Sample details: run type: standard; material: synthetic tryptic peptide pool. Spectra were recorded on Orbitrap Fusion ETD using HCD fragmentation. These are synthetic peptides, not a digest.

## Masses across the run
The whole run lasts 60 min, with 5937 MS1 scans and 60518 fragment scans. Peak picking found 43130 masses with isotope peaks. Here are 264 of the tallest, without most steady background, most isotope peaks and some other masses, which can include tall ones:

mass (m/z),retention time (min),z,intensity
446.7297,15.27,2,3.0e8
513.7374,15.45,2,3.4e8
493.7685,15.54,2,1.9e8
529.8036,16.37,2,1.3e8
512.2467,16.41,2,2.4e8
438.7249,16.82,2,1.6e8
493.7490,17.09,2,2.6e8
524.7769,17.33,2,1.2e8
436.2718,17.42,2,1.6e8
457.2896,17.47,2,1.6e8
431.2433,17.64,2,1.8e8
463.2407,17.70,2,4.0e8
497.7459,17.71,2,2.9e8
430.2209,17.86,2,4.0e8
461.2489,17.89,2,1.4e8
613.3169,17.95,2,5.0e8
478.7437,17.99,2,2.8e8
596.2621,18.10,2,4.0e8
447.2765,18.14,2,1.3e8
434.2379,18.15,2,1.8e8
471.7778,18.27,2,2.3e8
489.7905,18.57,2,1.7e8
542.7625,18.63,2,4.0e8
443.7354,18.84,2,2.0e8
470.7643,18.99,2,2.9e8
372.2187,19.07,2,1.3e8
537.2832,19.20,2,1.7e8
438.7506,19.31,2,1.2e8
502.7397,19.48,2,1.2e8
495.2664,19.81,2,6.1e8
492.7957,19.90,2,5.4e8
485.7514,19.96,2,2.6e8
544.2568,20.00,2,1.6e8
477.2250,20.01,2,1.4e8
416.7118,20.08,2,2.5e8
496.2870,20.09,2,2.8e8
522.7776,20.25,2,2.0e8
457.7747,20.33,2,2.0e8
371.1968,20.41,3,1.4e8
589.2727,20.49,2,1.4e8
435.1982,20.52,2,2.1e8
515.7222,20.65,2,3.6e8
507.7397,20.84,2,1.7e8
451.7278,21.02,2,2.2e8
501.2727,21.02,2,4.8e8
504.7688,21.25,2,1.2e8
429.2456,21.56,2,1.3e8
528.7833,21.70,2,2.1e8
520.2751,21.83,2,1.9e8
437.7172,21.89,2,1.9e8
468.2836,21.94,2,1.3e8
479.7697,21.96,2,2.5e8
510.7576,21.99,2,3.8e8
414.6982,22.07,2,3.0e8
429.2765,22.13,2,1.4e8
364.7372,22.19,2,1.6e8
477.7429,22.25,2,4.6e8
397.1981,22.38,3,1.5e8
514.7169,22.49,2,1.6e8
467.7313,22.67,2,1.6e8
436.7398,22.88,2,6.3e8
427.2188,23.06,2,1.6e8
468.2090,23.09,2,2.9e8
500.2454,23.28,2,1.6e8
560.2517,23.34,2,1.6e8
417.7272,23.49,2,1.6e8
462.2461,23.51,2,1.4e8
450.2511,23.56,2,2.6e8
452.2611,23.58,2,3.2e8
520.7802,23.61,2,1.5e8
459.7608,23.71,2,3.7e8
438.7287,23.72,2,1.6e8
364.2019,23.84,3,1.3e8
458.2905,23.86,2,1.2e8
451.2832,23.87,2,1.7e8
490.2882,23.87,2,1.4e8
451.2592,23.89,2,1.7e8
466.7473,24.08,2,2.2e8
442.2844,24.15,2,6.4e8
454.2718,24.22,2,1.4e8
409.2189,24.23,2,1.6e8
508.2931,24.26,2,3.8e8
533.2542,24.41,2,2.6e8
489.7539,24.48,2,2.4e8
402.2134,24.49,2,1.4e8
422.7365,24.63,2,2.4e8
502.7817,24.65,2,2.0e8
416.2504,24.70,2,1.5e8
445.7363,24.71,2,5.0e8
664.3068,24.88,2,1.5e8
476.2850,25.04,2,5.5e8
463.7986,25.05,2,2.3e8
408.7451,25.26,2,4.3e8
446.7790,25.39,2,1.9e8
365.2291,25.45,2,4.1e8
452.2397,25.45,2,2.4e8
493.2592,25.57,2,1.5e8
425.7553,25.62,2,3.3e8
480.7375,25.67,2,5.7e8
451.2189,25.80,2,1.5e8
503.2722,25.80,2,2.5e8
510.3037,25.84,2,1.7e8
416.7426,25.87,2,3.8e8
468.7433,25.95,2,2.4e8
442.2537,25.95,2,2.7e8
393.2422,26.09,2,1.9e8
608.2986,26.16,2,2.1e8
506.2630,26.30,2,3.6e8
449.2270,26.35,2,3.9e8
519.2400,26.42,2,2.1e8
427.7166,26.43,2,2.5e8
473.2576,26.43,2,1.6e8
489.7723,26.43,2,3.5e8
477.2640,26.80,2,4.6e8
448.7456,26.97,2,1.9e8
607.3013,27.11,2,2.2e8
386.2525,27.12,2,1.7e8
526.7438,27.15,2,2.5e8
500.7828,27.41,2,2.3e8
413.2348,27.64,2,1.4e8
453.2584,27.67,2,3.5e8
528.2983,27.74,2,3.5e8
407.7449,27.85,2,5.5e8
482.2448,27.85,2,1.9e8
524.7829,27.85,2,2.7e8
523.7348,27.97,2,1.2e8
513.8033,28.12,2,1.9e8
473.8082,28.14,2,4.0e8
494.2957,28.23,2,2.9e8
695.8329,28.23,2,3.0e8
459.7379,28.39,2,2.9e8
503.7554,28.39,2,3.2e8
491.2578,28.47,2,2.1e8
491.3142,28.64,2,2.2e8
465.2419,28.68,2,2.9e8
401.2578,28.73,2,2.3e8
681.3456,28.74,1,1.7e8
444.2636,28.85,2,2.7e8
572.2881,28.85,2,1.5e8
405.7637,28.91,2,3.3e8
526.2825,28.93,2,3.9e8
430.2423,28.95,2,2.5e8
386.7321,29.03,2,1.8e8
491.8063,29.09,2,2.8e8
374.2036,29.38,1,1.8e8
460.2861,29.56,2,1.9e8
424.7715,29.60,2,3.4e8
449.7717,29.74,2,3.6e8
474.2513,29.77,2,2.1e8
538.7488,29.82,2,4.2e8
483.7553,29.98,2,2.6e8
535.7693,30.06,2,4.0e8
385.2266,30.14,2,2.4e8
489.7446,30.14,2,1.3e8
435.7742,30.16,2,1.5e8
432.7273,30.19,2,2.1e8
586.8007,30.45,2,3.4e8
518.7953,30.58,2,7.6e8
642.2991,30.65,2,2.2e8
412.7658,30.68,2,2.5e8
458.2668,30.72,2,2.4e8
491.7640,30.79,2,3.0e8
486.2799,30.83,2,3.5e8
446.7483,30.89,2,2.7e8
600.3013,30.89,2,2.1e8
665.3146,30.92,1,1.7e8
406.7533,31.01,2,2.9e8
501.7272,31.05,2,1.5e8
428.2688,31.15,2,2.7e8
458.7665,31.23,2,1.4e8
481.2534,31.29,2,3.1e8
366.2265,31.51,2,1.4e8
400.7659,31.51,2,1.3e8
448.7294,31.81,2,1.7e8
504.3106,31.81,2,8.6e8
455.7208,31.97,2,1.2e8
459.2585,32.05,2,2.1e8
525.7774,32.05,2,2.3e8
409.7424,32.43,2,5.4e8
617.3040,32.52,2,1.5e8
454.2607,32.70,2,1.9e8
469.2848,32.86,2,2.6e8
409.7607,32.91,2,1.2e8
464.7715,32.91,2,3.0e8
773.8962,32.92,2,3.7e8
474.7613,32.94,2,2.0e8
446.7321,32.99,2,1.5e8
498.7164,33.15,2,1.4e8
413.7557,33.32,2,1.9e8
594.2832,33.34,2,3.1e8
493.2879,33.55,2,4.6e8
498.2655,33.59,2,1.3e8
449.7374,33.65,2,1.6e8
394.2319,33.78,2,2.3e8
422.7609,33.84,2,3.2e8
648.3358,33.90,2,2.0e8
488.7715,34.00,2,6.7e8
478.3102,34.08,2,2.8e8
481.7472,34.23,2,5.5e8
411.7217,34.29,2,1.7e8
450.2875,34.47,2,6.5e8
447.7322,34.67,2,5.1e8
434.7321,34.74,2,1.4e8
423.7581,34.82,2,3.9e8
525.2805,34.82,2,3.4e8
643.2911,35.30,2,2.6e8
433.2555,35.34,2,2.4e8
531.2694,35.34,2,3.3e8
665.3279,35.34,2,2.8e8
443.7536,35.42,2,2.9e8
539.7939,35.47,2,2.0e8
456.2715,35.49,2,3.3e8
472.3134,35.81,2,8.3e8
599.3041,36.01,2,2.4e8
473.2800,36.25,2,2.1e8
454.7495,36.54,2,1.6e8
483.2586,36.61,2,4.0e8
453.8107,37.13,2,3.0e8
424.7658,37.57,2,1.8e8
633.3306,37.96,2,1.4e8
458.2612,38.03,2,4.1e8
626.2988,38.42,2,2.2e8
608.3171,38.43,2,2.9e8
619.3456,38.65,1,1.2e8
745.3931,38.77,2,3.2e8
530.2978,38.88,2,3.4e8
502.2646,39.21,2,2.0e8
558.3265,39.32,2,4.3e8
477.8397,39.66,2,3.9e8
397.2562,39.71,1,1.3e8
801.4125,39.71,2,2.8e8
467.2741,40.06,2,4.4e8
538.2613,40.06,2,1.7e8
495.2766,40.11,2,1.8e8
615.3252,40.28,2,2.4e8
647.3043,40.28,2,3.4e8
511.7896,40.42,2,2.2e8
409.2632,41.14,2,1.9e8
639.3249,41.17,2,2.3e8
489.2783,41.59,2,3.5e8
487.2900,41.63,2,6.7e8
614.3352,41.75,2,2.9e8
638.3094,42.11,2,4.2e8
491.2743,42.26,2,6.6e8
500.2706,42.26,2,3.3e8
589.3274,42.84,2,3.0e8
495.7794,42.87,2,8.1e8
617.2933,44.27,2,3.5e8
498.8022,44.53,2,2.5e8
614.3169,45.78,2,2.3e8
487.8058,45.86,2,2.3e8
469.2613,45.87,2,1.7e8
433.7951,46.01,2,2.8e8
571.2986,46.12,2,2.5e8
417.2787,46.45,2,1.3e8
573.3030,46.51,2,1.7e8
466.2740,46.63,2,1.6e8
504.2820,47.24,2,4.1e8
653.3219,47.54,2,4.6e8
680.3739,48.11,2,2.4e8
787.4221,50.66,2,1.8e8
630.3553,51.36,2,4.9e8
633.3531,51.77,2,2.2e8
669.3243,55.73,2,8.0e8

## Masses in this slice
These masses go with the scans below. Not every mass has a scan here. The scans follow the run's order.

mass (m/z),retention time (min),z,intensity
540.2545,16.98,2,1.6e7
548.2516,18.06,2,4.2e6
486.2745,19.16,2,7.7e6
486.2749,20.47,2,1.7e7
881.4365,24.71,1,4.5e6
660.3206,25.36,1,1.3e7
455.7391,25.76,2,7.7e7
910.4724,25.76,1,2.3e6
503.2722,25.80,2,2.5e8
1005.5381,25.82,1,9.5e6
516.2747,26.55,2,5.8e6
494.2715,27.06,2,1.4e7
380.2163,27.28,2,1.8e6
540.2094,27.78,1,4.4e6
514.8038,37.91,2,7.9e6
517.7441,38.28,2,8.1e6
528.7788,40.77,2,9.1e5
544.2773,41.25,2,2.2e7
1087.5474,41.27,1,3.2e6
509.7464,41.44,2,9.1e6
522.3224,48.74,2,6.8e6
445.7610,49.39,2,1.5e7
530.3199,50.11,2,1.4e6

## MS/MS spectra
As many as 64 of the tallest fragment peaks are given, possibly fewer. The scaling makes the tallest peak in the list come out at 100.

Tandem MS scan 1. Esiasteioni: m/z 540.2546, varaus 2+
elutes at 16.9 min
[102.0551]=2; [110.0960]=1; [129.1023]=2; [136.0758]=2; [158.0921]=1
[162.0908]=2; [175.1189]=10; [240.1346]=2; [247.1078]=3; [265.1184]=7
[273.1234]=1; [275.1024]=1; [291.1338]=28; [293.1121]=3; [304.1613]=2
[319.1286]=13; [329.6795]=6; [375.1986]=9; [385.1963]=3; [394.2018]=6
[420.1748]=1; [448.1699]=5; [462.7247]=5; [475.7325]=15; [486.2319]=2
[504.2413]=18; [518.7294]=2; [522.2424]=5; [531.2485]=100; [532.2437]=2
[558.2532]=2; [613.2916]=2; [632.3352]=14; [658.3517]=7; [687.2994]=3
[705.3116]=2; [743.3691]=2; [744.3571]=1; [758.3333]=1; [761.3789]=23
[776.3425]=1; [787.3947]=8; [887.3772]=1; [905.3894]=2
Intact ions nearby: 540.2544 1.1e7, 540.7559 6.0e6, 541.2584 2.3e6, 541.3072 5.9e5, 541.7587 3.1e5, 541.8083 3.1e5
Peak identities: 175.1189 y1 +R; 304.1613 y2 +E; 375.1986 y3 +A; 504.2413 y4 +E; 632.3352 y5 +K; 761.3789 y6 +E; 462.7247 y7^2 +Y; 319.1286 b2 +(+26.02)-EY; 448.1699 b3 +E; 705.3116 b5 +KE; 776.3425 b6 +A; 905.3894 b7 +E; 158.0921 y1-NH3; 486.2319 y4-H2O; 743.3691 y6-H2O; 744.3571 y6-NH3; 558.2532 b4-H2O; 687.2994 b5-H2O; 758.3333 b6-H2O; 887.3772 b7-H2O; 291.1338 a2; 420.1748 a3; 531.2485 precursor-H2O^2; 265.1184 int YE-CO; 275.1024 int YE-H2O; 293.1121 int YE; 102.0551 imm E; 136.0758 imm Y
Call: (+26.02)-EYEKEAER 0.85 / another sequence or form 0.15

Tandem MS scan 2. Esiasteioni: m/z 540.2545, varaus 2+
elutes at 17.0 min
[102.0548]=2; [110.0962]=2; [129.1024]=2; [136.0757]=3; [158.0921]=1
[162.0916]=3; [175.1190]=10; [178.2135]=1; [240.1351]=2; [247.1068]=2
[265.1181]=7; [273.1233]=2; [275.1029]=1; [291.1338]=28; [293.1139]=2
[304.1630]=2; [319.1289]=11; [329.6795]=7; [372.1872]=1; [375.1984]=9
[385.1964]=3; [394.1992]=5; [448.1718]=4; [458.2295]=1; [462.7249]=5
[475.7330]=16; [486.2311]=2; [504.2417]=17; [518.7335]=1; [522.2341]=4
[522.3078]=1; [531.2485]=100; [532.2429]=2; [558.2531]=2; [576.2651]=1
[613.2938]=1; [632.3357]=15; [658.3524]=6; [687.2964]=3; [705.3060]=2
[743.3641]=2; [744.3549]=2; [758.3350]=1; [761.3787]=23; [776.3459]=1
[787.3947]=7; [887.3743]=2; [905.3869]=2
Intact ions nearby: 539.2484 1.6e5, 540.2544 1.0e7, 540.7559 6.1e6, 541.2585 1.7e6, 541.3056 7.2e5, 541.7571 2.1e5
Same precursor as scan 1 and at about the same time. The peaks in common include scan 1's b7, y1, y2, y3, y4, y5, y6 and y7^2.
Peak identities: 175.1190 y1 +R; 304.1630 y2 +E; 375.1984 y3 +A; 504.2417 y4 +E; 632.3357 y5 +K; 761.3787 y6 +E; 462.7249 y7^2 +Y; 319.1289 b2 +(+26.02)-EY; 448.1718 b3 +E; 576.2651 b4 +K; 705.3060 b5 +E; 776.3459 b6 +A; 905.3869 b7 +E; 158.0921 y1-NH3; 486.2311 y4-H2O; 743.3641 y6-H2O; 744.3549 y6-NH3; 372.1872 y6-H2O^2; 558.2531 b4-H2O; 687.2964 b5-H2O; 758.3350 b6-H2O; 887.3743 b7-H2O; 291.1338 a2; 531.2485 precursor-H2O^2; 265.1181 int YE-CO; 275.1029 int YE-H2O; 293.1139 int YE; 102.0548 imm E; 136.0757 imm Y
Call: (+26.02)-EYEKEAER 0.85 / another sequence or form 0.15

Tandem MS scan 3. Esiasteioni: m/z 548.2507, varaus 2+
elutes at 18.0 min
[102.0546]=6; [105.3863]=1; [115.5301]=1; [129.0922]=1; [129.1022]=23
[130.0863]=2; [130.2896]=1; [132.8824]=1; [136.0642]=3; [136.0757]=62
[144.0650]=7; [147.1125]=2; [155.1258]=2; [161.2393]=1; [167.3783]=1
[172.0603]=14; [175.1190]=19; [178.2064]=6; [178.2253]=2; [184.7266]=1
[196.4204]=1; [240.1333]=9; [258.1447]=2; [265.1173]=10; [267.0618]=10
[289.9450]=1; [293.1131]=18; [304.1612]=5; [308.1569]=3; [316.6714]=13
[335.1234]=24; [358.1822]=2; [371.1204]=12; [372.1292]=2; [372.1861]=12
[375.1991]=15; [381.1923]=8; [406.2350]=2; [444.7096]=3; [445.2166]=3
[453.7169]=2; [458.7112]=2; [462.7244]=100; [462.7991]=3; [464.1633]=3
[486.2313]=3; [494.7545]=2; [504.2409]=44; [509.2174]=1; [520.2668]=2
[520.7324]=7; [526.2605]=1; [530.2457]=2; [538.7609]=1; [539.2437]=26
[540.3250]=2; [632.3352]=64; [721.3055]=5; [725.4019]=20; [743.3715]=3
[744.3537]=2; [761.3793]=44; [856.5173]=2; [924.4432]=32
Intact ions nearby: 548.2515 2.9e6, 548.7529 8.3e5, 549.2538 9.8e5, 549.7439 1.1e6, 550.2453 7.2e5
Relative to scan 1, the neutral mass is about 15.99 Da heavier. Shared peaks include that scan's y1, y2, y3, y4, y5, y6 and y7^2. Moved by the same mass: scan 1's b2 to 335.1234, b3 to 464.1633, b5 to 721.3055.
Peak identities: 175.1190 y1 +R; 304.1612 y2 +E; 375.1991 y3 +A; 504.2409 y4 +E; 632.3352 y5 +K; 316.6714 y5^2; 761.3793 y6 +E; 381.1923 y6^2; 924.4432 y7 +Y; 462.7244 y7^2; 172.0603 b1 +(+42.01)-E; 335.1234 b2 +Y; 464.1633 b3 +E; 721.3055 b5 +KE; 486.2313 y4-H2O; 308.1569 y5-NH3^2; 743.3715 y6-H2O; 744.3537 y6-NH3; 372.1861 y6-H2O^2; 453.7169 y7-H2O^2; 144.0650 a1; 539.2437 precursor-H2O^2; 240.1333 int EK-H2O; 258.1447 int EK; 265.1173 int YE-CO; 293.1131 int YE; 102.0546 imm E; 136.0757 imm Y
Call: (+42.01)-EYEKEAER 0.90

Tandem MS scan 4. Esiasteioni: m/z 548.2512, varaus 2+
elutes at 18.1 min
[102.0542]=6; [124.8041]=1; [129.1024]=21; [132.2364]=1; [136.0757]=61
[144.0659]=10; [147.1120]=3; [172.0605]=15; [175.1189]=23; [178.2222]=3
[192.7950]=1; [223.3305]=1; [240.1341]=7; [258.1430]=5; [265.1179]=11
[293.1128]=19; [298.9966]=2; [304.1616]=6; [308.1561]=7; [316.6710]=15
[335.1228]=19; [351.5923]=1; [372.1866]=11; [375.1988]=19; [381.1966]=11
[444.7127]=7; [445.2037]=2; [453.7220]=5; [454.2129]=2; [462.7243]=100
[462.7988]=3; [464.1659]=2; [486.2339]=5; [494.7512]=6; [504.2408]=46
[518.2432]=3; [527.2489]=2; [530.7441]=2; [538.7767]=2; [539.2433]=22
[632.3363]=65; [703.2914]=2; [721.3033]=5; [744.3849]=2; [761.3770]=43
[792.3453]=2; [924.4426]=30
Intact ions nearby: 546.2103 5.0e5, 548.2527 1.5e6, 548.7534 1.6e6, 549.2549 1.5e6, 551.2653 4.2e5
The same precursor as scan 3 and at about the same time. Shared peaks include that scan's y3, y4, y5, y5^2, y6, y6^2, y7 and y7^2.
Peak identities: 175.1189 y1 +R; 304.1616 y2 +E; 375.1988 y3 +A; 504.2408 y4 +E; 632.3363 y5 +K; 316.6710 y5^2; 761.3770 y6 +E; 381.1966 y6^2; 924.4426 y7 +Y; 462.7243 y7^2; 172.0605 b1 +(+42.01)-E; 335.1228 b2 +Y; 464.1659 b3 +E; 721.3033 b5 +KE; 792.3453 b6 +A; 486.2339 y4-H2O; 308.1561 y5-NH3^2; 372.1866 y6-H2O^2; 453.7220 y7-H2O^2; 454.2129 y7-NH3^2; 703.2914 b5-H2O; 144.0659 a1; 539.2433 precursor-H2O^2; 240.1341 int EK-H2O; 258.1430 int EK; 265.1179 int YE-CO; 293.1128 int YE; 102.0542 imm E; 136.0757 imm Y
Call: (+42.01)-EYEKEAER 0.90

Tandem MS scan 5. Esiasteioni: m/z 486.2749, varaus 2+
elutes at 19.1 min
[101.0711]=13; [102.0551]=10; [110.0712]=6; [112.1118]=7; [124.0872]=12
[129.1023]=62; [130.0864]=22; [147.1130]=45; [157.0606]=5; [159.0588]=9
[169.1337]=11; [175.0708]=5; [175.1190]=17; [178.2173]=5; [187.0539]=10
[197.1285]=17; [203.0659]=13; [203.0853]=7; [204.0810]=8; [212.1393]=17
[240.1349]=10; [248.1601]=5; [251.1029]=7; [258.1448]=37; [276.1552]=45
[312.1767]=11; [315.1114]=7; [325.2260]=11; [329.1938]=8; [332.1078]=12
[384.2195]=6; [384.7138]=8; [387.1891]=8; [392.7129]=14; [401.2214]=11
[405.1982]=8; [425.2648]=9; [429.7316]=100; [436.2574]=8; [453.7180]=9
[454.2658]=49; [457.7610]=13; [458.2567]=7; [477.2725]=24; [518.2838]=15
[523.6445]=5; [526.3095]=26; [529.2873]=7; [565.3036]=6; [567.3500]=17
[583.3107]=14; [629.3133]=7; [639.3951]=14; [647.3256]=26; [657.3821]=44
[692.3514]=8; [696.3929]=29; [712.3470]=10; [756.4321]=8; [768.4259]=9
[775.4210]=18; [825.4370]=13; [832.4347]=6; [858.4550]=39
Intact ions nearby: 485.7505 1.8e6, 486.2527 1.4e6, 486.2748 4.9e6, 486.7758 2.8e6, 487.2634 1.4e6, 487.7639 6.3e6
Peak identities: 147.1130 y1 +K; 276.1552 y2 +E; 405.1982 y3 +E; 518.2838 y4 +I; 647.3256 y5 +E; 775.4210 y6 +K; 832.4347 y7 +G; 197.1285 b2 +(+26.02)-IG; 325.2260 b3 +K; 454.2658 b4 +E; 567.3500 b5 +I; 696.3929 b6 +E; 825.4370 b7 +E; 129.1023 y1-H2O; 130.0864 y1-NH3; 258.1448 y2-H2O; 387.1891 y3-H2O; 629.3133 y5-H2O; 436.2574 b4-H2O; 112.1118 a1; 169.1337 a2; 477.2725 precursor-H2O^2; 102.0551 imm E
Call: (+26.02)-IGKEIEEK 0.25 / another sequence or form 0.75

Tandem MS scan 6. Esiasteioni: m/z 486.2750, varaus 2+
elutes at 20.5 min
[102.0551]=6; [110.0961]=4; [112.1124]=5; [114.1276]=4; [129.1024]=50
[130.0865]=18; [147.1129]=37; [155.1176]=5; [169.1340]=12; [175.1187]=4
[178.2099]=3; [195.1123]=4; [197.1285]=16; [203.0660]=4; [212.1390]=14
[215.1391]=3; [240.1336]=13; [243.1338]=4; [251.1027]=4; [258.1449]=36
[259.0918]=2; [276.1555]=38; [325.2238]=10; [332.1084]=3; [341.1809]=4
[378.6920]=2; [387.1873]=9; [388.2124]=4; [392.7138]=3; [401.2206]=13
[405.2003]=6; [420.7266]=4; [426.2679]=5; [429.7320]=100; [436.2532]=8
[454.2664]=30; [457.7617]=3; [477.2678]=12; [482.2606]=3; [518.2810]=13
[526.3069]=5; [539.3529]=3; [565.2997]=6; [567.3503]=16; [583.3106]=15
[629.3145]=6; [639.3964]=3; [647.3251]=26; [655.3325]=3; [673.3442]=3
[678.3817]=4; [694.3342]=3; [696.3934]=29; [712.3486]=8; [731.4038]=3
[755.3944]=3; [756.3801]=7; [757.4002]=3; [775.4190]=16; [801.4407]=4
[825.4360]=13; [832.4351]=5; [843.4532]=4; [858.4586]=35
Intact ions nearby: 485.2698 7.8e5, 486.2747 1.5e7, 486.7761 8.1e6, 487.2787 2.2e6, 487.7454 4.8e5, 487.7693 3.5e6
Peak identities: 147.1129 y1 +K; 276.1555 y2 +E; 405.2003 y3 +E; 518.2810 y4 +I; 647.3251 y5 +E; 775.4190 y6 +K; 388.2124 y6^2; 832.4351 y7 +G; 197.1285 b2 +(+26.02)-IG; 325.2238 b3 +K; 454.2664 b4 +E; 567.3503 b5 +I; 696.3934 b6 +E; 825.4360 b7 +E; 129.1024 y1-H2O; 130.0865 y1-NH3; 258.1449 y2-H2O; 387.1873 y3-H2O; 629.3145 y5-H2O; 436.2532 b4-H2O; 678.3817 b6-H2O; 112.1124 a1; 169.1340 a2; 426.2679 a4; 539.3529 a5; 477.2678 precursor-H2O^2; 215.1391 int EI-CO; 243.1338 int EI; 259.0918 int EE; 102.0551 imm E
Call: (+26.02)-IGKEIEEK 0.25 / another sequence or form 0.75

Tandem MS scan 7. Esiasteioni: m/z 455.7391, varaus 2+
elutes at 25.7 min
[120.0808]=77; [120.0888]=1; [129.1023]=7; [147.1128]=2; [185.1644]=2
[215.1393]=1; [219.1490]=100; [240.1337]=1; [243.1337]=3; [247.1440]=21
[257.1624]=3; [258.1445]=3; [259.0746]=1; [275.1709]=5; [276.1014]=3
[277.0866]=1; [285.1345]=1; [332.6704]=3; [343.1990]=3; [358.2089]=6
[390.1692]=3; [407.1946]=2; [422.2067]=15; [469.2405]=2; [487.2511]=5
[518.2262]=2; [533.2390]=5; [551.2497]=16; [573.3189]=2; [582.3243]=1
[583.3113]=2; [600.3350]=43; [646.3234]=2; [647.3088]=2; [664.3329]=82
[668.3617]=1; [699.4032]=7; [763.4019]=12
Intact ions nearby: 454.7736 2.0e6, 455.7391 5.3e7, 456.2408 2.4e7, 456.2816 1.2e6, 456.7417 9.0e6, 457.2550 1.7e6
Peak identities: 147.1128 y1 +K; 275.1709 y2 +Q; 422.2067 y3 +M(+15.99); 551.2497 y4 +E; 664.3329 y5 +L; 332.6704 y5^2; 763.4019 y6 +V; 247.1440 b2 +FV; 129.1023 y1-H2O; 257.1624 y2-H2O; 258.1445 y2-NH3; 358.2089 y3-CH4SO; 487.2511 y4-CH4SO; 533.2390 y4-H2O; 600.3350 y5-CH4SO; 646.3234 y5-H2O; 647.3088 y5-NH3; 699.4032 y6-CH4SO; 219.1490 a2; 215.1393 int LE-CO; 243.1337 int LE; 259.0746 int EM(+15.99)-H2O; 276.1014 int M(+15.99)Q; 277.0866 int EM(+15.99); 390.1692 int LEM(+15.99); 518.2262 int LEM(+15.99)Q; 120.0808 imm F
Call: FVLEM(+15.99)QK 0.99

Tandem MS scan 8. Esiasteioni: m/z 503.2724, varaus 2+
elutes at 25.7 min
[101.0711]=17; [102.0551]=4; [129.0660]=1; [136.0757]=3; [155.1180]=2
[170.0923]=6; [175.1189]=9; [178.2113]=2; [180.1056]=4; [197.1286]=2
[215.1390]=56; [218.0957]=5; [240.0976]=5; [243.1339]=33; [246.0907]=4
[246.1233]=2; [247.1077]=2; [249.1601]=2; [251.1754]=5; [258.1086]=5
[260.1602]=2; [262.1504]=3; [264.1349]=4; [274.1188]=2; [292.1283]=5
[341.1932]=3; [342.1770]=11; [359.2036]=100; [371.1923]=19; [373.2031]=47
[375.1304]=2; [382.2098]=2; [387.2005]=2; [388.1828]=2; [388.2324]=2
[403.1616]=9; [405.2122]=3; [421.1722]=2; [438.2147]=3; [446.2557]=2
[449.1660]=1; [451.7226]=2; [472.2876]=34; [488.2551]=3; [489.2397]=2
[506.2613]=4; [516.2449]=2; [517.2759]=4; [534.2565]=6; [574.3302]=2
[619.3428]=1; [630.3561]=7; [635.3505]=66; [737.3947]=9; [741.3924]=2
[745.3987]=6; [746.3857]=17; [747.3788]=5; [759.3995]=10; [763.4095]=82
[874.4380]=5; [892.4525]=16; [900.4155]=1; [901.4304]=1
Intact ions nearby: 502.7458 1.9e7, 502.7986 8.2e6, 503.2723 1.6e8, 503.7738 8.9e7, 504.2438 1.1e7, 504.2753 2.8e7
Peak identities: 175.1189 y1 +R; 262.1504 y2 +S; 359.2036 y3 +P; 472.2876 y4 +I; 635.3505 y5 +Y; 763.4095 y6 +Q; 382.2098 y6^2; 892.4525 y7 +E; 243.1339 b2 +LE; 371.1923 b3 +Q; 534.2565 b4 +Y; 341.1932 y3-H2O; 342.1770 y3-NH3; 745.3987 y6-H2O; 746.3857 y6-NH3; 373.2031 y6-H2O^2; 874.4380 y7-H2O; 438.2147 y7-NH3^2; 516.2449 b4-H2O; 215.1390 a2; 506.2613 a4; 240.0976 int EQ-H2O; 258.1086 int EQ; 264.1349 int QY-CO; 292.1283 int QY; 403.1616 int EQY-H2O; 405.2122 int QYI; 421.1722 int EQY; 101.0711 imm Q; 102.0551 imm E; 136.0757 imm Y
Call: LEQYIPSR 0.99

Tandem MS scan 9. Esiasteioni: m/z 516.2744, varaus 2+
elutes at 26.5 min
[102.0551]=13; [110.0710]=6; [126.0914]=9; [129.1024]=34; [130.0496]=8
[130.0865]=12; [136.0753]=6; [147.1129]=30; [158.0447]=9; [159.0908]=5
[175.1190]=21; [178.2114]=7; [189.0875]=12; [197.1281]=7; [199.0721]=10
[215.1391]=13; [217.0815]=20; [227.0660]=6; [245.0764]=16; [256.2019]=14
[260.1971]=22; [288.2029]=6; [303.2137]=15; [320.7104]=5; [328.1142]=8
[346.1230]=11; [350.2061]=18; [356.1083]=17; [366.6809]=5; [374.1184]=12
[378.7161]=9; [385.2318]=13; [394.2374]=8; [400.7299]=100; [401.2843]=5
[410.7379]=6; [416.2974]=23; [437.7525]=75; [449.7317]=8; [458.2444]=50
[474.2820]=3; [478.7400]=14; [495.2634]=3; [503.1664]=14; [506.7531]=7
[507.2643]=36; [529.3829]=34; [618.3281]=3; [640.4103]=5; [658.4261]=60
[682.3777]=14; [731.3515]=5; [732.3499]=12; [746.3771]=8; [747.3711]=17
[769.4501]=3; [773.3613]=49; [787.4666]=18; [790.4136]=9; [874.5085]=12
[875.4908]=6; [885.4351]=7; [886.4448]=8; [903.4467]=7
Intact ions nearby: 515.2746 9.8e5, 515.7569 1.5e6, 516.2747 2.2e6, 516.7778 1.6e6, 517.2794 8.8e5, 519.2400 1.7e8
Peak identities: 147.1129 y1 +K; 303.2137 y2 +R; 416.2974 y3 +L; 529.3829 y4 +L; 658.4261 y5 +E; 787.4666 y6 +E; 394.2374 y6^2; 874.5085 y7 +S; 437.7525 y7^2; 158.0447 b1 +(+42.01)-D; 245.0764 b2 +S; 374.1184 b3 +E; 503.1664 b4 +E; 885.4351 b7 +LLR; 129.1024 y1-H2O; 130.0865 y1-NH3; 640.4103 y5-H2O; 320.7104 y5-H2O^2; 769.4501 y6-H2O; 385.2318 y6-H2O^2; 227.0660 b2-H2O; 356.1083 b3-H2O; 130.0496 a1; 217.0815 a2; 346.1230 a3; 507.2643 precursor-H2O^2; 102.0551 imm E; 886.4448 b7 13C
Call: (+42.01)-DSEELLRK 0.90

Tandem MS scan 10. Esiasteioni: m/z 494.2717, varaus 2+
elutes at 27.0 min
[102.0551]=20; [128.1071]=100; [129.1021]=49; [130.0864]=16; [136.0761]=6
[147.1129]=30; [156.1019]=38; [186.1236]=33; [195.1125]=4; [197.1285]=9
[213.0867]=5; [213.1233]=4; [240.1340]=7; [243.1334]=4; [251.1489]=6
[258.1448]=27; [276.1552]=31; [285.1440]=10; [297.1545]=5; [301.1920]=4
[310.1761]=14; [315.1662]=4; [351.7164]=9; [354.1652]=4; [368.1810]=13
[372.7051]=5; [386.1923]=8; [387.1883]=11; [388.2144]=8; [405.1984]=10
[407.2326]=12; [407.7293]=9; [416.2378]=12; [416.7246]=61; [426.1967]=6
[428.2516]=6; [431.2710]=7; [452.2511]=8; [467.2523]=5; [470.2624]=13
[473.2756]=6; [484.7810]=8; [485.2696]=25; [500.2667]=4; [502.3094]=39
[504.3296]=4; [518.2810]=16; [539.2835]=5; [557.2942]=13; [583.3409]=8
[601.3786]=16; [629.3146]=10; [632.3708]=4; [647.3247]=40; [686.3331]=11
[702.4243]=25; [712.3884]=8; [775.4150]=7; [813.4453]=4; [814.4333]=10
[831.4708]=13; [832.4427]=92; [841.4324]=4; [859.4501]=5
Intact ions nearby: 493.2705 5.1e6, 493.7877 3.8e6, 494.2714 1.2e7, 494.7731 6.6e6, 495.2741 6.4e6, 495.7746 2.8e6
Peak identities: 147.1129 y1 +K; 276.1552 y2 +E; 405.1984 y3 +E; 518.2810 y4 +I; 647.3247 y5 +E; 775.4150 y6 +K; 388.2144 y6^2; 832.4427 y7 +G; 416.7246 y7^2; 156.1019 b1 +(+42.01)-I; 213.1233 b2 +G; 470.2624 b4 +KE; 583.3409 b5 +I; 712.3884 b6 +E; 841.4324 b7 +E; 129.1021 y1-H2O; 130.0864 y1-NH3; 258.1448 y2-H2O; 387.1883 y3-H2O; 500.2667 y4-H2O; 629.3146 y5-H2O; 814.4333 y7-H2O; 195.1125 b2-H2O; 452.2511 b4-H2O; 128.1071 a1; 485.2696 precursor-H2O^2; 186.1236 int GK; 243.1334 int EI; 297.1545 int GKE-H2O; 315.1662 int GKE; 428.2516 int GKEI; 102.0551 imm E
Call: (+42.01)-IGKEIEEK 0.90

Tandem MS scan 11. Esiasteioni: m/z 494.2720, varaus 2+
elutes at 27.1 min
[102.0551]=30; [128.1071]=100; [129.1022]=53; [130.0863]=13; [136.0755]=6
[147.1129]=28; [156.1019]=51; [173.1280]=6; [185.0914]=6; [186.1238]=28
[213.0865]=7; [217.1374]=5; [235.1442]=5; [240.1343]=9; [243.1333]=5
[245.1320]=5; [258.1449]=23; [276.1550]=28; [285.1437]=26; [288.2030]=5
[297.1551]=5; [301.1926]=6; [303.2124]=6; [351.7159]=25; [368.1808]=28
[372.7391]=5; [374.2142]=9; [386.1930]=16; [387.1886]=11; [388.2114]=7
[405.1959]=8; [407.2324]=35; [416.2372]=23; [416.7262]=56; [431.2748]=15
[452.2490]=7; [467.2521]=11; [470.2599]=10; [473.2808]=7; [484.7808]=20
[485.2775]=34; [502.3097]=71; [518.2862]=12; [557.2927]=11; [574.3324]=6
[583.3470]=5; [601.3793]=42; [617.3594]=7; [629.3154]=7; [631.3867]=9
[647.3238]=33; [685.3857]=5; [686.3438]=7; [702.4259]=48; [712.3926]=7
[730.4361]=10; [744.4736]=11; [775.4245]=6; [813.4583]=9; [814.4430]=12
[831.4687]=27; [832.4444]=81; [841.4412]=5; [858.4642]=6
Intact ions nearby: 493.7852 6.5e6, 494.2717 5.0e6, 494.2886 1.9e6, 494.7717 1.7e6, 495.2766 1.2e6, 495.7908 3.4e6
The same precursor as scan 10 and at about the same time. Recurring here: that scan's y2, y3, y4, y5, y6, y6^2, y7 and y7^2.
Peak identities: 147.1129 y1 +K; 276.1550 y2 +E; 405.1959 y3 +E; 518.2862 y4 +I; 647.3238 y5 +E; 775.4245 y6 +K; 388.2114 y6^2; 832.4444 y7 +G; 416.7262 y7^2; 156.1019 b1 +(+42.01)-I; 470.2599 b4 +GKE; 583.3470 b5 +I; 712.3926 b6 +E; 841.4412 b7 +E; 129.1022 y1-H2O; 130.0863 y1-NH3; 258.1449 y2-H2O; 387.1886 y3-H2O; 629.3154 y5-H2O; 814.4430 y7-H2O; 452.2490 b4-H2O; 128.1071 a1; 186.1238 int GK; 243.1333 int EI; 102.0551 imm E
Call: (+42.01)-IGKEIEEK 0.90

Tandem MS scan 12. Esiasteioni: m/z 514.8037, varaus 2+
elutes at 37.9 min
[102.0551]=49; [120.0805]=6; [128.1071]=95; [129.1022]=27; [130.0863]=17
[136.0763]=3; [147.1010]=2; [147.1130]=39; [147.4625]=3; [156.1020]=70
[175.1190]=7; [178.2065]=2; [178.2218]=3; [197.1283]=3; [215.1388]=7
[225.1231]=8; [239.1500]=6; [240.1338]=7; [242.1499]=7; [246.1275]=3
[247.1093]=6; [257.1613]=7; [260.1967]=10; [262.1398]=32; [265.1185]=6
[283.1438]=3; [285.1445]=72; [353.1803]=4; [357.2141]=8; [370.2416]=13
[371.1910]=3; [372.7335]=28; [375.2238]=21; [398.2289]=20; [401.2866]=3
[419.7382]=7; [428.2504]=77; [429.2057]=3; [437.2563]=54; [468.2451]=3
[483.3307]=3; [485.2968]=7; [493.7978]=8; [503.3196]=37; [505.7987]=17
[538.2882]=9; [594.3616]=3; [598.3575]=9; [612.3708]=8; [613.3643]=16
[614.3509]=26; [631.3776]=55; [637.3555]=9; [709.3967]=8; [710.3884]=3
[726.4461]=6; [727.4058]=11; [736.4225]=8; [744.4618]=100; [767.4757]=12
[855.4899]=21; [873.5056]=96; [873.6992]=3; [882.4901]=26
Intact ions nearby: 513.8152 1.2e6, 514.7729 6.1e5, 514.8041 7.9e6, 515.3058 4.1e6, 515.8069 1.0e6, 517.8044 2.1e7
Peak identities: 147.1130 y1 +K; 262.1398 y2 +D; 375.2238 y3 +L; 503.3196 y4 +K; 631.3776 y5 +Q; 744.4618 y6 +L; 372.7335 y6^2; 873.5056 y7 +E; 437.2563 y7^2; 156.1020 b1 +(+42.01)-L; 285.1445 b2 +E; 398.2289 b3 +L; 882.4901 b7; 129.1022 y1-H2O; 130.0863 y1-NH3; 357.2141 y3-H2O; 613.3643 y5-H2O; 614.3509 y5-NH3; 726.4461 y6-H2O; 855.4899 y7-H2O; 428.2504 y7-H2O^2; 637.3555 b5-NH3; 128.1071 a1; 505.7987 precursor-H2O^2; 242.1499 int LQ; 257.1613 int QK; 353.1803 int ELQ-H2O; 371.1910 int ELQ; 483.3307 int LQKL; 102.0551 imm E
Call: (+42.01)-LELQKLDK 0.90

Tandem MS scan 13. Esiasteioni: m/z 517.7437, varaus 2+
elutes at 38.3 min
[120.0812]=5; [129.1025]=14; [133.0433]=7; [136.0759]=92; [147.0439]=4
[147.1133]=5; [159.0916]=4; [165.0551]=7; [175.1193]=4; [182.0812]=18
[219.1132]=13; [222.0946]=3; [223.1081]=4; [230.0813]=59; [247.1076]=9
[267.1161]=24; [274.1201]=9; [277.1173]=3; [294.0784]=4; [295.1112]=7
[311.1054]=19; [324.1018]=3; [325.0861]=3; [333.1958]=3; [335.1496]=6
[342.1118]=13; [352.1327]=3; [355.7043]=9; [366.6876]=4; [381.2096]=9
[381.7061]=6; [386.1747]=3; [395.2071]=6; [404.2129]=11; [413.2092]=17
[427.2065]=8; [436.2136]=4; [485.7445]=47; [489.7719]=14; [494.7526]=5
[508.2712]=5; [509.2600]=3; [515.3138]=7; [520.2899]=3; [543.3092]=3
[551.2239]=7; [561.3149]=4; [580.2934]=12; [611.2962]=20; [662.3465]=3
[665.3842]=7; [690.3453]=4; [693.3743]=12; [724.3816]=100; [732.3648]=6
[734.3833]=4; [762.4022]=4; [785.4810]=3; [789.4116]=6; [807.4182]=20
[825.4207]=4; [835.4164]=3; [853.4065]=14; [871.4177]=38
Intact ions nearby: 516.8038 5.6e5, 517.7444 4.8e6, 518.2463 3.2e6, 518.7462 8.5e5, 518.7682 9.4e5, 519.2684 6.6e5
Peak identities: 182.0812 y1 +Y; 342.1118 y2 +C(+57.02); 611.2962 y4 +RL; 724.3816 y5 +L; 871.4177 y6 +M(+15.99); 436.2136 y6^2; 311.1054 b2 +YM(+15.99); 580.2934 b4 +LR; 693.3743 b5 +L; 853.4065 b6 +C(+57.02); 427.2065 b6^2; 324.1018 y2-H2O; 807.4182 y6-CH4SO; 404.2129 y6-CH4SO^2; 247.1076 b2-CH4SO; 789.4116 b6-CH4SO; 665.3842 a5; 485.7445 precursor-CH4SO^2; 274.1201 int LC(+57.02); 543.3092 int LRLC(+57.02); 133.0433 imm C(cam); 136.0759 imm Y
Call: YM(+15.99)LRLC(+57.02)Y 0.99

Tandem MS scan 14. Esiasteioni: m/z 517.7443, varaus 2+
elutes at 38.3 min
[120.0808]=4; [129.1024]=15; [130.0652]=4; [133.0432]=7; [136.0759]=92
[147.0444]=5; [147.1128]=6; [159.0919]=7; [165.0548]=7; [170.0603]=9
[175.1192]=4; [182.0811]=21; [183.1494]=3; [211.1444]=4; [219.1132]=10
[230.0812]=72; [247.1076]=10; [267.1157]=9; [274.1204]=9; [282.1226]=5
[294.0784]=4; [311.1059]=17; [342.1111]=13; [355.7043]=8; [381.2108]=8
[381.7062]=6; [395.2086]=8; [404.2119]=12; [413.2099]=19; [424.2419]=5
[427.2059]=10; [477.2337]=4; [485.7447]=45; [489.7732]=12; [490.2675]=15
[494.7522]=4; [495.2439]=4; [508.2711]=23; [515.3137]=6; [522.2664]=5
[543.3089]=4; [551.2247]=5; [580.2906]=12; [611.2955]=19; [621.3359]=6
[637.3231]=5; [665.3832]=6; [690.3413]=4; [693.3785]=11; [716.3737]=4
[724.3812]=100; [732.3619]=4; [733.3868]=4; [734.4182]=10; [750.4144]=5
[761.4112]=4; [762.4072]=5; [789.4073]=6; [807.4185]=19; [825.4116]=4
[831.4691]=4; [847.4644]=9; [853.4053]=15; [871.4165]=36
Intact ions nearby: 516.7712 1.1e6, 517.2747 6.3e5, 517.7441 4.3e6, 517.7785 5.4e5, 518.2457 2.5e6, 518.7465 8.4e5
Same precursor as scan 13 and at about the same time. Recurring here: that scan's b5, b6, b6^2, y1, y2, y4, y5 and y6.
Peak identities: 182.0811 y1 +Y; 342.1111 y2 +C(+57.02); 611.2955 y4 +RL; 724.3812 y5 +L; 871.4165 y6 +M(+15.99); 311.1059 b2 +YM(+15.99); 580.2906 b4 +LR; 693.3785 b5 +L; 853.4053 b6 +C(+57.02); 427.2059 b6^2; 807.4185 y6-CH4SO; 247.1076 b2-CH4SO; 789.4073 b6-CH4SO; 665.3832 a5; 825.4116 a6; 485.7447 precursor-CH4SO^2; 274.1204 int LC(+57.02); 543.3089 int LRLC(+57.02); 133.0432 imm C(cam); 136.0759 imm Y
Call: YM(+15.99)LRLC(+57.02)Y 0.99

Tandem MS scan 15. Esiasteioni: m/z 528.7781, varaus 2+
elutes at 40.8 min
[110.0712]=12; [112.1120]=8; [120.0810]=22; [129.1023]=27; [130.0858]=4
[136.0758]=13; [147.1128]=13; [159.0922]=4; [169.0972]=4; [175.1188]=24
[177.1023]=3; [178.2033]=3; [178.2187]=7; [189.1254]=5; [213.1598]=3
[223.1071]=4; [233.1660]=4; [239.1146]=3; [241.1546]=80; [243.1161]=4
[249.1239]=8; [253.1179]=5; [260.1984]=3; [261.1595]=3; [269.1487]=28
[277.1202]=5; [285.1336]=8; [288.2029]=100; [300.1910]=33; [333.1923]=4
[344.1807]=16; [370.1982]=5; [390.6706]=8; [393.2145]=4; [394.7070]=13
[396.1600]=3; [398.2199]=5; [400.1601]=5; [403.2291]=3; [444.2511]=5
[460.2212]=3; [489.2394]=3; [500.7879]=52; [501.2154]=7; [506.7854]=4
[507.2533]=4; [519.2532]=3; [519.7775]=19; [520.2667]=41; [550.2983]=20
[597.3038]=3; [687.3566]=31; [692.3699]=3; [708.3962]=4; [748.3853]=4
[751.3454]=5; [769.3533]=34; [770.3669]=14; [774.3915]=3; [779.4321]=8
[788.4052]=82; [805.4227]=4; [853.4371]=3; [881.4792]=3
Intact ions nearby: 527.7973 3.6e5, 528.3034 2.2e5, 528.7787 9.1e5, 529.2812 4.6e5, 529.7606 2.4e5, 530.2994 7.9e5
Peak identities: 175.1188 y1 +R; 288.2029 y2 +L; 403.2291 y3 +D; 550.2983 y4 +F; 687.3566 y5 +H; 344.1807 y5^2; 788.4052 y6 +T; 394.7070 y6^2; 269.1487 b2 +(+26.02)-EI; 370.1982 b3 +T; 507.2533 b4 +H; 769.3533 b6 +FD; 489.2394 b4-H2O; 751.3454 b6-H2O; 241.1546 a2; 519.7775 precursor-H2O^2; 520.2667 precursor-NH3^2; 239.1146 int TH; 285.1336 int HF; 400.1601 int HFD; 110.0712 imm H; 120.0810 imm F
Call: (+26.02)-EITHFDLR 0.70 / another sequence or form 0.30

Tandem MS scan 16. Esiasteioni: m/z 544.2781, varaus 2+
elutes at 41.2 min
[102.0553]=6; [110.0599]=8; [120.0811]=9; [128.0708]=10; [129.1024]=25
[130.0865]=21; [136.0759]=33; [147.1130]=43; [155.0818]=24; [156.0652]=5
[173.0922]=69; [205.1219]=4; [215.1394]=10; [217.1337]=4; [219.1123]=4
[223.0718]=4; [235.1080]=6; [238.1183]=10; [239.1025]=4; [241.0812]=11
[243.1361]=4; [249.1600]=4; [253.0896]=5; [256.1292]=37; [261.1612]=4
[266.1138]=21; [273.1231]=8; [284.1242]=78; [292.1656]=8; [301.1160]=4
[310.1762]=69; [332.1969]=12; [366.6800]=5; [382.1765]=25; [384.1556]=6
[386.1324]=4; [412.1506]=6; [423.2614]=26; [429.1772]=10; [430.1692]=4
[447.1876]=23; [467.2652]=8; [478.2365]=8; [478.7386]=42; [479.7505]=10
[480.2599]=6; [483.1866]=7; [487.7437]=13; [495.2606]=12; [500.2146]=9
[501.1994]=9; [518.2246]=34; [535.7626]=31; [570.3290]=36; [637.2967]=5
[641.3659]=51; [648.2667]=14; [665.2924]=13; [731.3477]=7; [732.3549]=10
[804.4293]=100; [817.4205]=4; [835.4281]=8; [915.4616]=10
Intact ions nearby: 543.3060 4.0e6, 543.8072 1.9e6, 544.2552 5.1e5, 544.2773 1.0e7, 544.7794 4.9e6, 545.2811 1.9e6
Peak identities: 147.1130 y1 +K; 310.1762 y2 +Y; 423.2614 y3 +L; 570.3290 y4 +F; 641.3659 y5 +A; 804.4293 y6 +Y; 156.0652 b1 +(+26.02)-E; 284.1242 b2 +Q; 447.1876 b3 +Y; 518.2246 b4 +A; 665.2924 b5 +F; 129.1024 y1-H2O; 130.0865 y1-NH3; 292.1656 y2-H2O; 915.4616 y7-NH3; 266.1138 b2-H2O; 429.1772 b3-H2O; 500.2146 b4-H2O; 501.1994 b4-NH3; 648.2667 b5-NH3; 128.0708 a1; 256.1292 a2; 637.2967 a5; 535.7626 precursor-NH3^2; 219.1123 int AF; 235.1080 int YA; 261.1612 int FL; 332.1969 int AFL; 382.1765 int YAF; 495.2606 int YAFL; 102.0553 imm E; 120.0811 imm F; 136.0759 imm Y
Call: (+26.02)-EQYAFLYK 0.90

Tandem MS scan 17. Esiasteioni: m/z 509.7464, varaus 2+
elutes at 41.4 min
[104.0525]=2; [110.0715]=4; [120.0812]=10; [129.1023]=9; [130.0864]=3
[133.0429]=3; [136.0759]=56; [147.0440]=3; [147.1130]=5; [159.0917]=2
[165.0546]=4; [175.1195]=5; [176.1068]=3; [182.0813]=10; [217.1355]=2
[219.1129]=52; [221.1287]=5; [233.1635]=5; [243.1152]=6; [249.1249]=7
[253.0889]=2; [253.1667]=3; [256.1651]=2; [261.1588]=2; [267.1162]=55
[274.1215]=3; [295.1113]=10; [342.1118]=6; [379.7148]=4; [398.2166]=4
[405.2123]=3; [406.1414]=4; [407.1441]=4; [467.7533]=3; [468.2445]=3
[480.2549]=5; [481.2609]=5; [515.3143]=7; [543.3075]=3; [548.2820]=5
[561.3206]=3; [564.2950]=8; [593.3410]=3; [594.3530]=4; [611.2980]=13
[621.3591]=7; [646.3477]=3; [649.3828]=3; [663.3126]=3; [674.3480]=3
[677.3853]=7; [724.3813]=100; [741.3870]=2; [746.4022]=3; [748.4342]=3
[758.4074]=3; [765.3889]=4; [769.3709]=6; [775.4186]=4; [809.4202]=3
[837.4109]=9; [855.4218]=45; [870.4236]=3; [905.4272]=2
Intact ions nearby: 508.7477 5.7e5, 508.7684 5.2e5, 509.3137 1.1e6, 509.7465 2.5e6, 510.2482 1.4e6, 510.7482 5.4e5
Against scan 13, this peptide measures about 15.99 Da lighter. Recurring here: that scan's y1, y2, y4 and y5. Moved by the same mass: scan 13's b2 to 295.1113, b4 to 564.2950, b5 to 677.3853, b6 to 837.4109, y6 to 855.4218.
Peak identities: 182.0813 y1 +Y; 342.1118 y2 +C(+57.02); 611.2980 y4 +RL; 724.3813 y5 +L; 855.4218 y6 +M; 295.1113 b2 +YM; 564.2950 b4 +LR; 677.3853 b5 +L; 837.4109 b6 +C(+57.02); 267.1162 a2; 649.3828 a5; 809.4202 a6; 274.1215 int LC(+57.02); 543.3075 int LRLC(+57.02); 104.0525 imm M; 133.0429 imm C(cam); 136.0759 imm Y
Call: YMLRLC(+57.02)Y 0.99

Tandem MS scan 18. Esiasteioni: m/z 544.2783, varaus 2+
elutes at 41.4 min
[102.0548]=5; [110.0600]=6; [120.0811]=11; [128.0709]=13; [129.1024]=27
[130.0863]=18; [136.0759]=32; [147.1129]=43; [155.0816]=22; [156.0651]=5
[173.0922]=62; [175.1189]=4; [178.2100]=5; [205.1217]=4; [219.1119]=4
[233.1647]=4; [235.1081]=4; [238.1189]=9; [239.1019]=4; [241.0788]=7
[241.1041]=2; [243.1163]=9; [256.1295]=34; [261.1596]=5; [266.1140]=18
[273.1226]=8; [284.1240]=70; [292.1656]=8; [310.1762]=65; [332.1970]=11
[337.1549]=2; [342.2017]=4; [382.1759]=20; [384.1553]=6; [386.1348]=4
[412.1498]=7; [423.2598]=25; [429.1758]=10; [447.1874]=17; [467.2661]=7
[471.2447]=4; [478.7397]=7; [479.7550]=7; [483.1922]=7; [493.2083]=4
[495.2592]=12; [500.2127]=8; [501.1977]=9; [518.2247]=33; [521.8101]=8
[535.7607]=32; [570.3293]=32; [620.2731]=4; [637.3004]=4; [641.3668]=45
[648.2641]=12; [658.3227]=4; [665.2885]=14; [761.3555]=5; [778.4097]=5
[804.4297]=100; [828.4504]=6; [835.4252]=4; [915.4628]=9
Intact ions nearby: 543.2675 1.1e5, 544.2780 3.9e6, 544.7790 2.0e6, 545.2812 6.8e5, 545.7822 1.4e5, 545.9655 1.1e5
The same precursor as scan 16 and at about the same time. Recurring here: that scan's b4, b5, y1, y2, y3, y4, y5 and y6.
Peak identities: 147.1129 y1 +K; 310.1762 y2 +Y; 423.2598 y3 +L; 570.3293 y4 +F; 641.3668 y5 +A; 804.4297 y6 +Y; 156.0651 b1 +(+26.02)-E; 284.1240 b2 +Q; 447.1874 b3 +Y; 518.2247 b4 +A; 665.2885 b5 +F; 129.1024 y1-H2O; 130.0863 y1-NH3; 292.1656 y2-H2O; 915.4628 y7-NH3; 266.1140 b2-H2O; 429.1758 b3-H2O; 500.2127 b4-H2O; 501.1977 b4-NH3; 648.2641 b5-NH3; 761.3555 b6-NH3; 128.0709 a1; 256.1295 a2; 637.3004 a5; 535.7607 precursor-NH3^2; 219.1119 int AF; 233.1647 int FL-CO; 235.1081 int YA; 261.1596 int FL; 332.1970 int AFL; 382.1759 int YAF; 495.2592 int YAFL; 102.0548 imm E; 120.0811 imm F; 136.0759 imm Y
Call: (+26.02)-EQYAFLYK 0.90

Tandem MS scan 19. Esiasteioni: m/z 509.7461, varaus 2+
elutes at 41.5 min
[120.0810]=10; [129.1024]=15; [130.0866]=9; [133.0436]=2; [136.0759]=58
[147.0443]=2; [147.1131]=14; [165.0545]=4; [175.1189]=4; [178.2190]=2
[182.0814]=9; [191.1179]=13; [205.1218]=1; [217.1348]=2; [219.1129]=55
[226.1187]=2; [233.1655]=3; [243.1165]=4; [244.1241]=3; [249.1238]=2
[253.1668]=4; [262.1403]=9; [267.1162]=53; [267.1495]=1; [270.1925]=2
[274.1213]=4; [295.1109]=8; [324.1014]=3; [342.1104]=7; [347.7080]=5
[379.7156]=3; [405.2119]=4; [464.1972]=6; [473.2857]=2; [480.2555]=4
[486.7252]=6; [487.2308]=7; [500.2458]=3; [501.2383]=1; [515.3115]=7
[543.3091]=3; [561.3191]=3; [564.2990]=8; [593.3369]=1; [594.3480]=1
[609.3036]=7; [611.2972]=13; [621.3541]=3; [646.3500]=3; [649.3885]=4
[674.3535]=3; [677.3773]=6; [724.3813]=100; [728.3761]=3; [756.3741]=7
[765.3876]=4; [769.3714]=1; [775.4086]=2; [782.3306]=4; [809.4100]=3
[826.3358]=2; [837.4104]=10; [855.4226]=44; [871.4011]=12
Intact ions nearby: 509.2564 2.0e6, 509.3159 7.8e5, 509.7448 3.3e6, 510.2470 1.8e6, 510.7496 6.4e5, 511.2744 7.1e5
The same precursor as scan 17 and at about the same time. The peaks in common include scan 17's b4, b5, b6, y1, y2, y4, y5 and y6.
Peak identities: 182.0814 y1 +Y; 342.1104 y2 +C(+57.02); 611.2972 y4 +RL; 724.3813 y5 +L; 855.4226 y6 +M; 295.1109 b2 +YM; 564.2990 b4 +LR; 677.3773 b5 +L; 837.4104 b6 +C(+57.02); 324.1014 y2-H2O; 267.1162 a2; 649.3885 a5; 501.2383 precursor-NH3^2; 270.1925 int LR; 274.1213 int LC(+57.02); 543.3091 int LRLC(+57.02); 133.0436 imm C(cam); 136.0759 imm Y
Call: YMLRLC(+57.02)Y 0.99

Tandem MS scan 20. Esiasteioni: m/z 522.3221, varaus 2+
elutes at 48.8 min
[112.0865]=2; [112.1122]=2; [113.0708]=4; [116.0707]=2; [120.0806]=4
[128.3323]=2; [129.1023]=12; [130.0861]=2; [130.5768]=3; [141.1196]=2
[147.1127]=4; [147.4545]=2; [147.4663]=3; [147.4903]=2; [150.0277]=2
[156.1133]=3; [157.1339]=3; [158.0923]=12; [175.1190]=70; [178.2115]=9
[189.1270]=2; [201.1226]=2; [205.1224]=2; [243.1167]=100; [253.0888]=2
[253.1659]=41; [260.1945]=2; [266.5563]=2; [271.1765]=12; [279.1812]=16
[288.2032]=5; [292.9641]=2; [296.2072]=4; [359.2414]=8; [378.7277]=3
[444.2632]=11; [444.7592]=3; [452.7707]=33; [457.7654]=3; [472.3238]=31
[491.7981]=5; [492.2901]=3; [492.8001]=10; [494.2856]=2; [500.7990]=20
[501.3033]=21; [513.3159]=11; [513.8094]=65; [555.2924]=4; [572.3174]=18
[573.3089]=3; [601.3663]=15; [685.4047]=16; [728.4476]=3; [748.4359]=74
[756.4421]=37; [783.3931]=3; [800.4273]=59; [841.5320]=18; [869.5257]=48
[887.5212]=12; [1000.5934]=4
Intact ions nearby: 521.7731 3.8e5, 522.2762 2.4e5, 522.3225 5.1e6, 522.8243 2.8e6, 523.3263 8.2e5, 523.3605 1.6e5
Peak identities: 175.1190 y1 +R; 288.2032 y2 +L; 359.2414 y3 +A; 472.3238 y4 +L; 601.3663 y5 +E; 748.4359 y6 +F; 452.7707 y7^2 +R; 296.2072 b2 +(+26.02)-LR; 572.3174 b4 +FE; 685.4047 b5 +L; 756.4421 b6 +A; 378.7277 b6^2; 869.5257 b7 +L; 158.0923 y1-NH3; 271.1765 y2-NH3; 444.2632 y7-NH3^2; 279.1812 b2-NH3; 555.2924 b4-NH3; 112.1122 a1; 728.4476 a6; 841.5320 a7; 513.3159 precursor-H2O^2; 513.8094 precursor-NH3^2; 112.0865 imm R-NH3; 120.0806 imm F
Call: (+26.02)-LRFELALR 0.85 / another sequence or form 0.15

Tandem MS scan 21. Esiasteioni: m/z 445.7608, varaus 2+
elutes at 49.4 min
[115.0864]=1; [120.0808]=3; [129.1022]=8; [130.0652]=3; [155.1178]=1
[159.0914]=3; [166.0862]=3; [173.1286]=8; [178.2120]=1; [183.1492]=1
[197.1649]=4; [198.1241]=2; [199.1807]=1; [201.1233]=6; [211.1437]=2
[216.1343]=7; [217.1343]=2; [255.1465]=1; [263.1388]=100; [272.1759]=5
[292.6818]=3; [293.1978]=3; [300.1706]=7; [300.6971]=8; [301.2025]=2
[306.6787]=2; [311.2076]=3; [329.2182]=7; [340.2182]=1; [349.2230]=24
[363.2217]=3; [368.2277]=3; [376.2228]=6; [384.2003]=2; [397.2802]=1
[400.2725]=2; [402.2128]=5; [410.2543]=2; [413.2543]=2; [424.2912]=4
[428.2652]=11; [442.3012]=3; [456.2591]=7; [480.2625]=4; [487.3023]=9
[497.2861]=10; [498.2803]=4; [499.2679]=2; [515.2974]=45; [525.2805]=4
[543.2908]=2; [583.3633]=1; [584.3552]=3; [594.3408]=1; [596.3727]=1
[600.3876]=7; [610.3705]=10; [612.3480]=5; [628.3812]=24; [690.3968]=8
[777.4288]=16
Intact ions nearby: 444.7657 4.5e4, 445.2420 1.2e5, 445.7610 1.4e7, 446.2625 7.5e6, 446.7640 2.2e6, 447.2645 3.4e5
Peak identities: 166.0862 y1 +F; 263.1388 y2 +P; 376.2228 y3 +L; 690.3968 y5 +KW; 777.4288 y6 +S; 201.1233 b2 +LS; 329.2182 b3 +K; 515.2974 b4 +W; 628.3812 b5 +L; 363.2217 b6^2 +P; 311.2076 b3-H2O; 497.2861 b4-H2O; 610.3705 b5-H2O; 173.1286 a2; 487.3023 a4; 600.3876 a5; 183.1492 int LP-CO; 198.1241 int SK-H2O; 211.1437 int LP; 216.1343 int SK; 272.1759 int WL-CO; 300.1706 int WL; 384.2003 int SKW-H2O; 402.2128 int SKW; 428.2652 int KWL; 120.0808 imm F; 159.0914 imm W
Call: LSKWLPF 0.99

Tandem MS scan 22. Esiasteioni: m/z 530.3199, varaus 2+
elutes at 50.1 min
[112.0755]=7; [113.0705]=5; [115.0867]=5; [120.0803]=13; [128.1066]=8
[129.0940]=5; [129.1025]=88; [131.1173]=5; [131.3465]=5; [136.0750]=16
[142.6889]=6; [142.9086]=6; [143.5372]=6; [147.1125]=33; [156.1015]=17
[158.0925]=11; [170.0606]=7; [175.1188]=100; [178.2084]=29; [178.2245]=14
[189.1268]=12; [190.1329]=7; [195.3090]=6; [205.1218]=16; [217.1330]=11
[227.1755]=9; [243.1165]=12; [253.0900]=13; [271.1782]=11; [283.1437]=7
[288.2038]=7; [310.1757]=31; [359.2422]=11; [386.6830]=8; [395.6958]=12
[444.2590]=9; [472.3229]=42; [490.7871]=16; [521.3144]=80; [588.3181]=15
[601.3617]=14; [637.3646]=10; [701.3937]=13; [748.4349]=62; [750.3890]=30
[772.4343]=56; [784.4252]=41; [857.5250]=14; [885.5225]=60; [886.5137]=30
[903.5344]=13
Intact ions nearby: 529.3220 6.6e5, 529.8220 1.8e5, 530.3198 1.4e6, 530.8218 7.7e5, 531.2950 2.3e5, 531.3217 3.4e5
Compared with scan 20, the neutral mass is about 16.00 Da heavier. The peaks in common include that scan's y1, y2, y3, y4, y5 and y6. Shifted by that mass: that scan's b4 to 588.3181, b5 to 701.3937, b6 to 772.4343, b7 to 885.5225.
Peak identities: 175.1188 y1 +R; 288.2038 y2 +L; 359.2422 y3 +A; 472.3229 y4 +L; 601.3617 y5 +E; 748.4349 y6 +F; 156.1015 b1 +(+42.01)-L; 588.3181 b4 +RFE; 701.3937 b5 +L; 772.4343 b6 +A; 885.5225 b7 +L; 158.0925 y1-NH3; 271.1782 y2-NH3; 886.5137 y7-H2O; 444.2590 y7-NH3^2; 128.1066 a1; 857.5250 a7; 521.3144 precursor-H2O^2; 120.0803 imm F
Call: (+42.01)-LRFELALR 0.85 / another sequence or form 0.15

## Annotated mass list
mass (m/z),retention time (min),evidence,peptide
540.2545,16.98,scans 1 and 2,(+26.02)-EYEKEAER
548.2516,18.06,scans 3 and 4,(+42.01)-EYEKEAER
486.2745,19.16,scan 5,(+26.02)-IGKEIEEK (only a guess)
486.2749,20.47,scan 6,(+26.02)-IGKEIEEK (only a guess)
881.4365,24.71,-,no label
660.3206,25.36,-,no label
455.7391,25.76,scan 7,FVLEM(+15.99)QK
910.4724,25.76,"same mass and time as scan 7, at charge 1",FVLEM(+15.99)QK
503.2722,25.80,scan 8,LEQYIPSR
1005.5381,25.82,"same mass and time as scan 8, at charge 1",LEQYIPSR
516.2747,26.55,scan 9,(+42.01)-DSEELLRK
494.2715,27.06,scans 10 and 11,(+42.01)-IGKEIEEK
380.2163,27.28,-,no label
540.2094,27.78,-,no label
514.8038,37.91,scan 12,(+42.01)-LELQKLDK
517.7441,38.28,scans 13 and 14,YM(+15.99)LRLC(+57.02)Y
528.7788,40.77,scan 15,(+26.02)-EITHFDLR (uncertain)
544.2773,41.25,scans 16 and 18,(+26.02)-EQYAFLYK
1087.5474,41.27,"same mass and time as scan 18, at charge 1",(+26.02)-EQYAFLYK
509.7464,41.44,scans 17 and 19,YMLRLC(+57.02)Y
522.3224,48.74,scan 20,(+26.02)-LRFELALR
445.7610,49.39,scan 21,LSKWLPF
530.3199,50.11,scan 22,(+42.01)-LRFELALR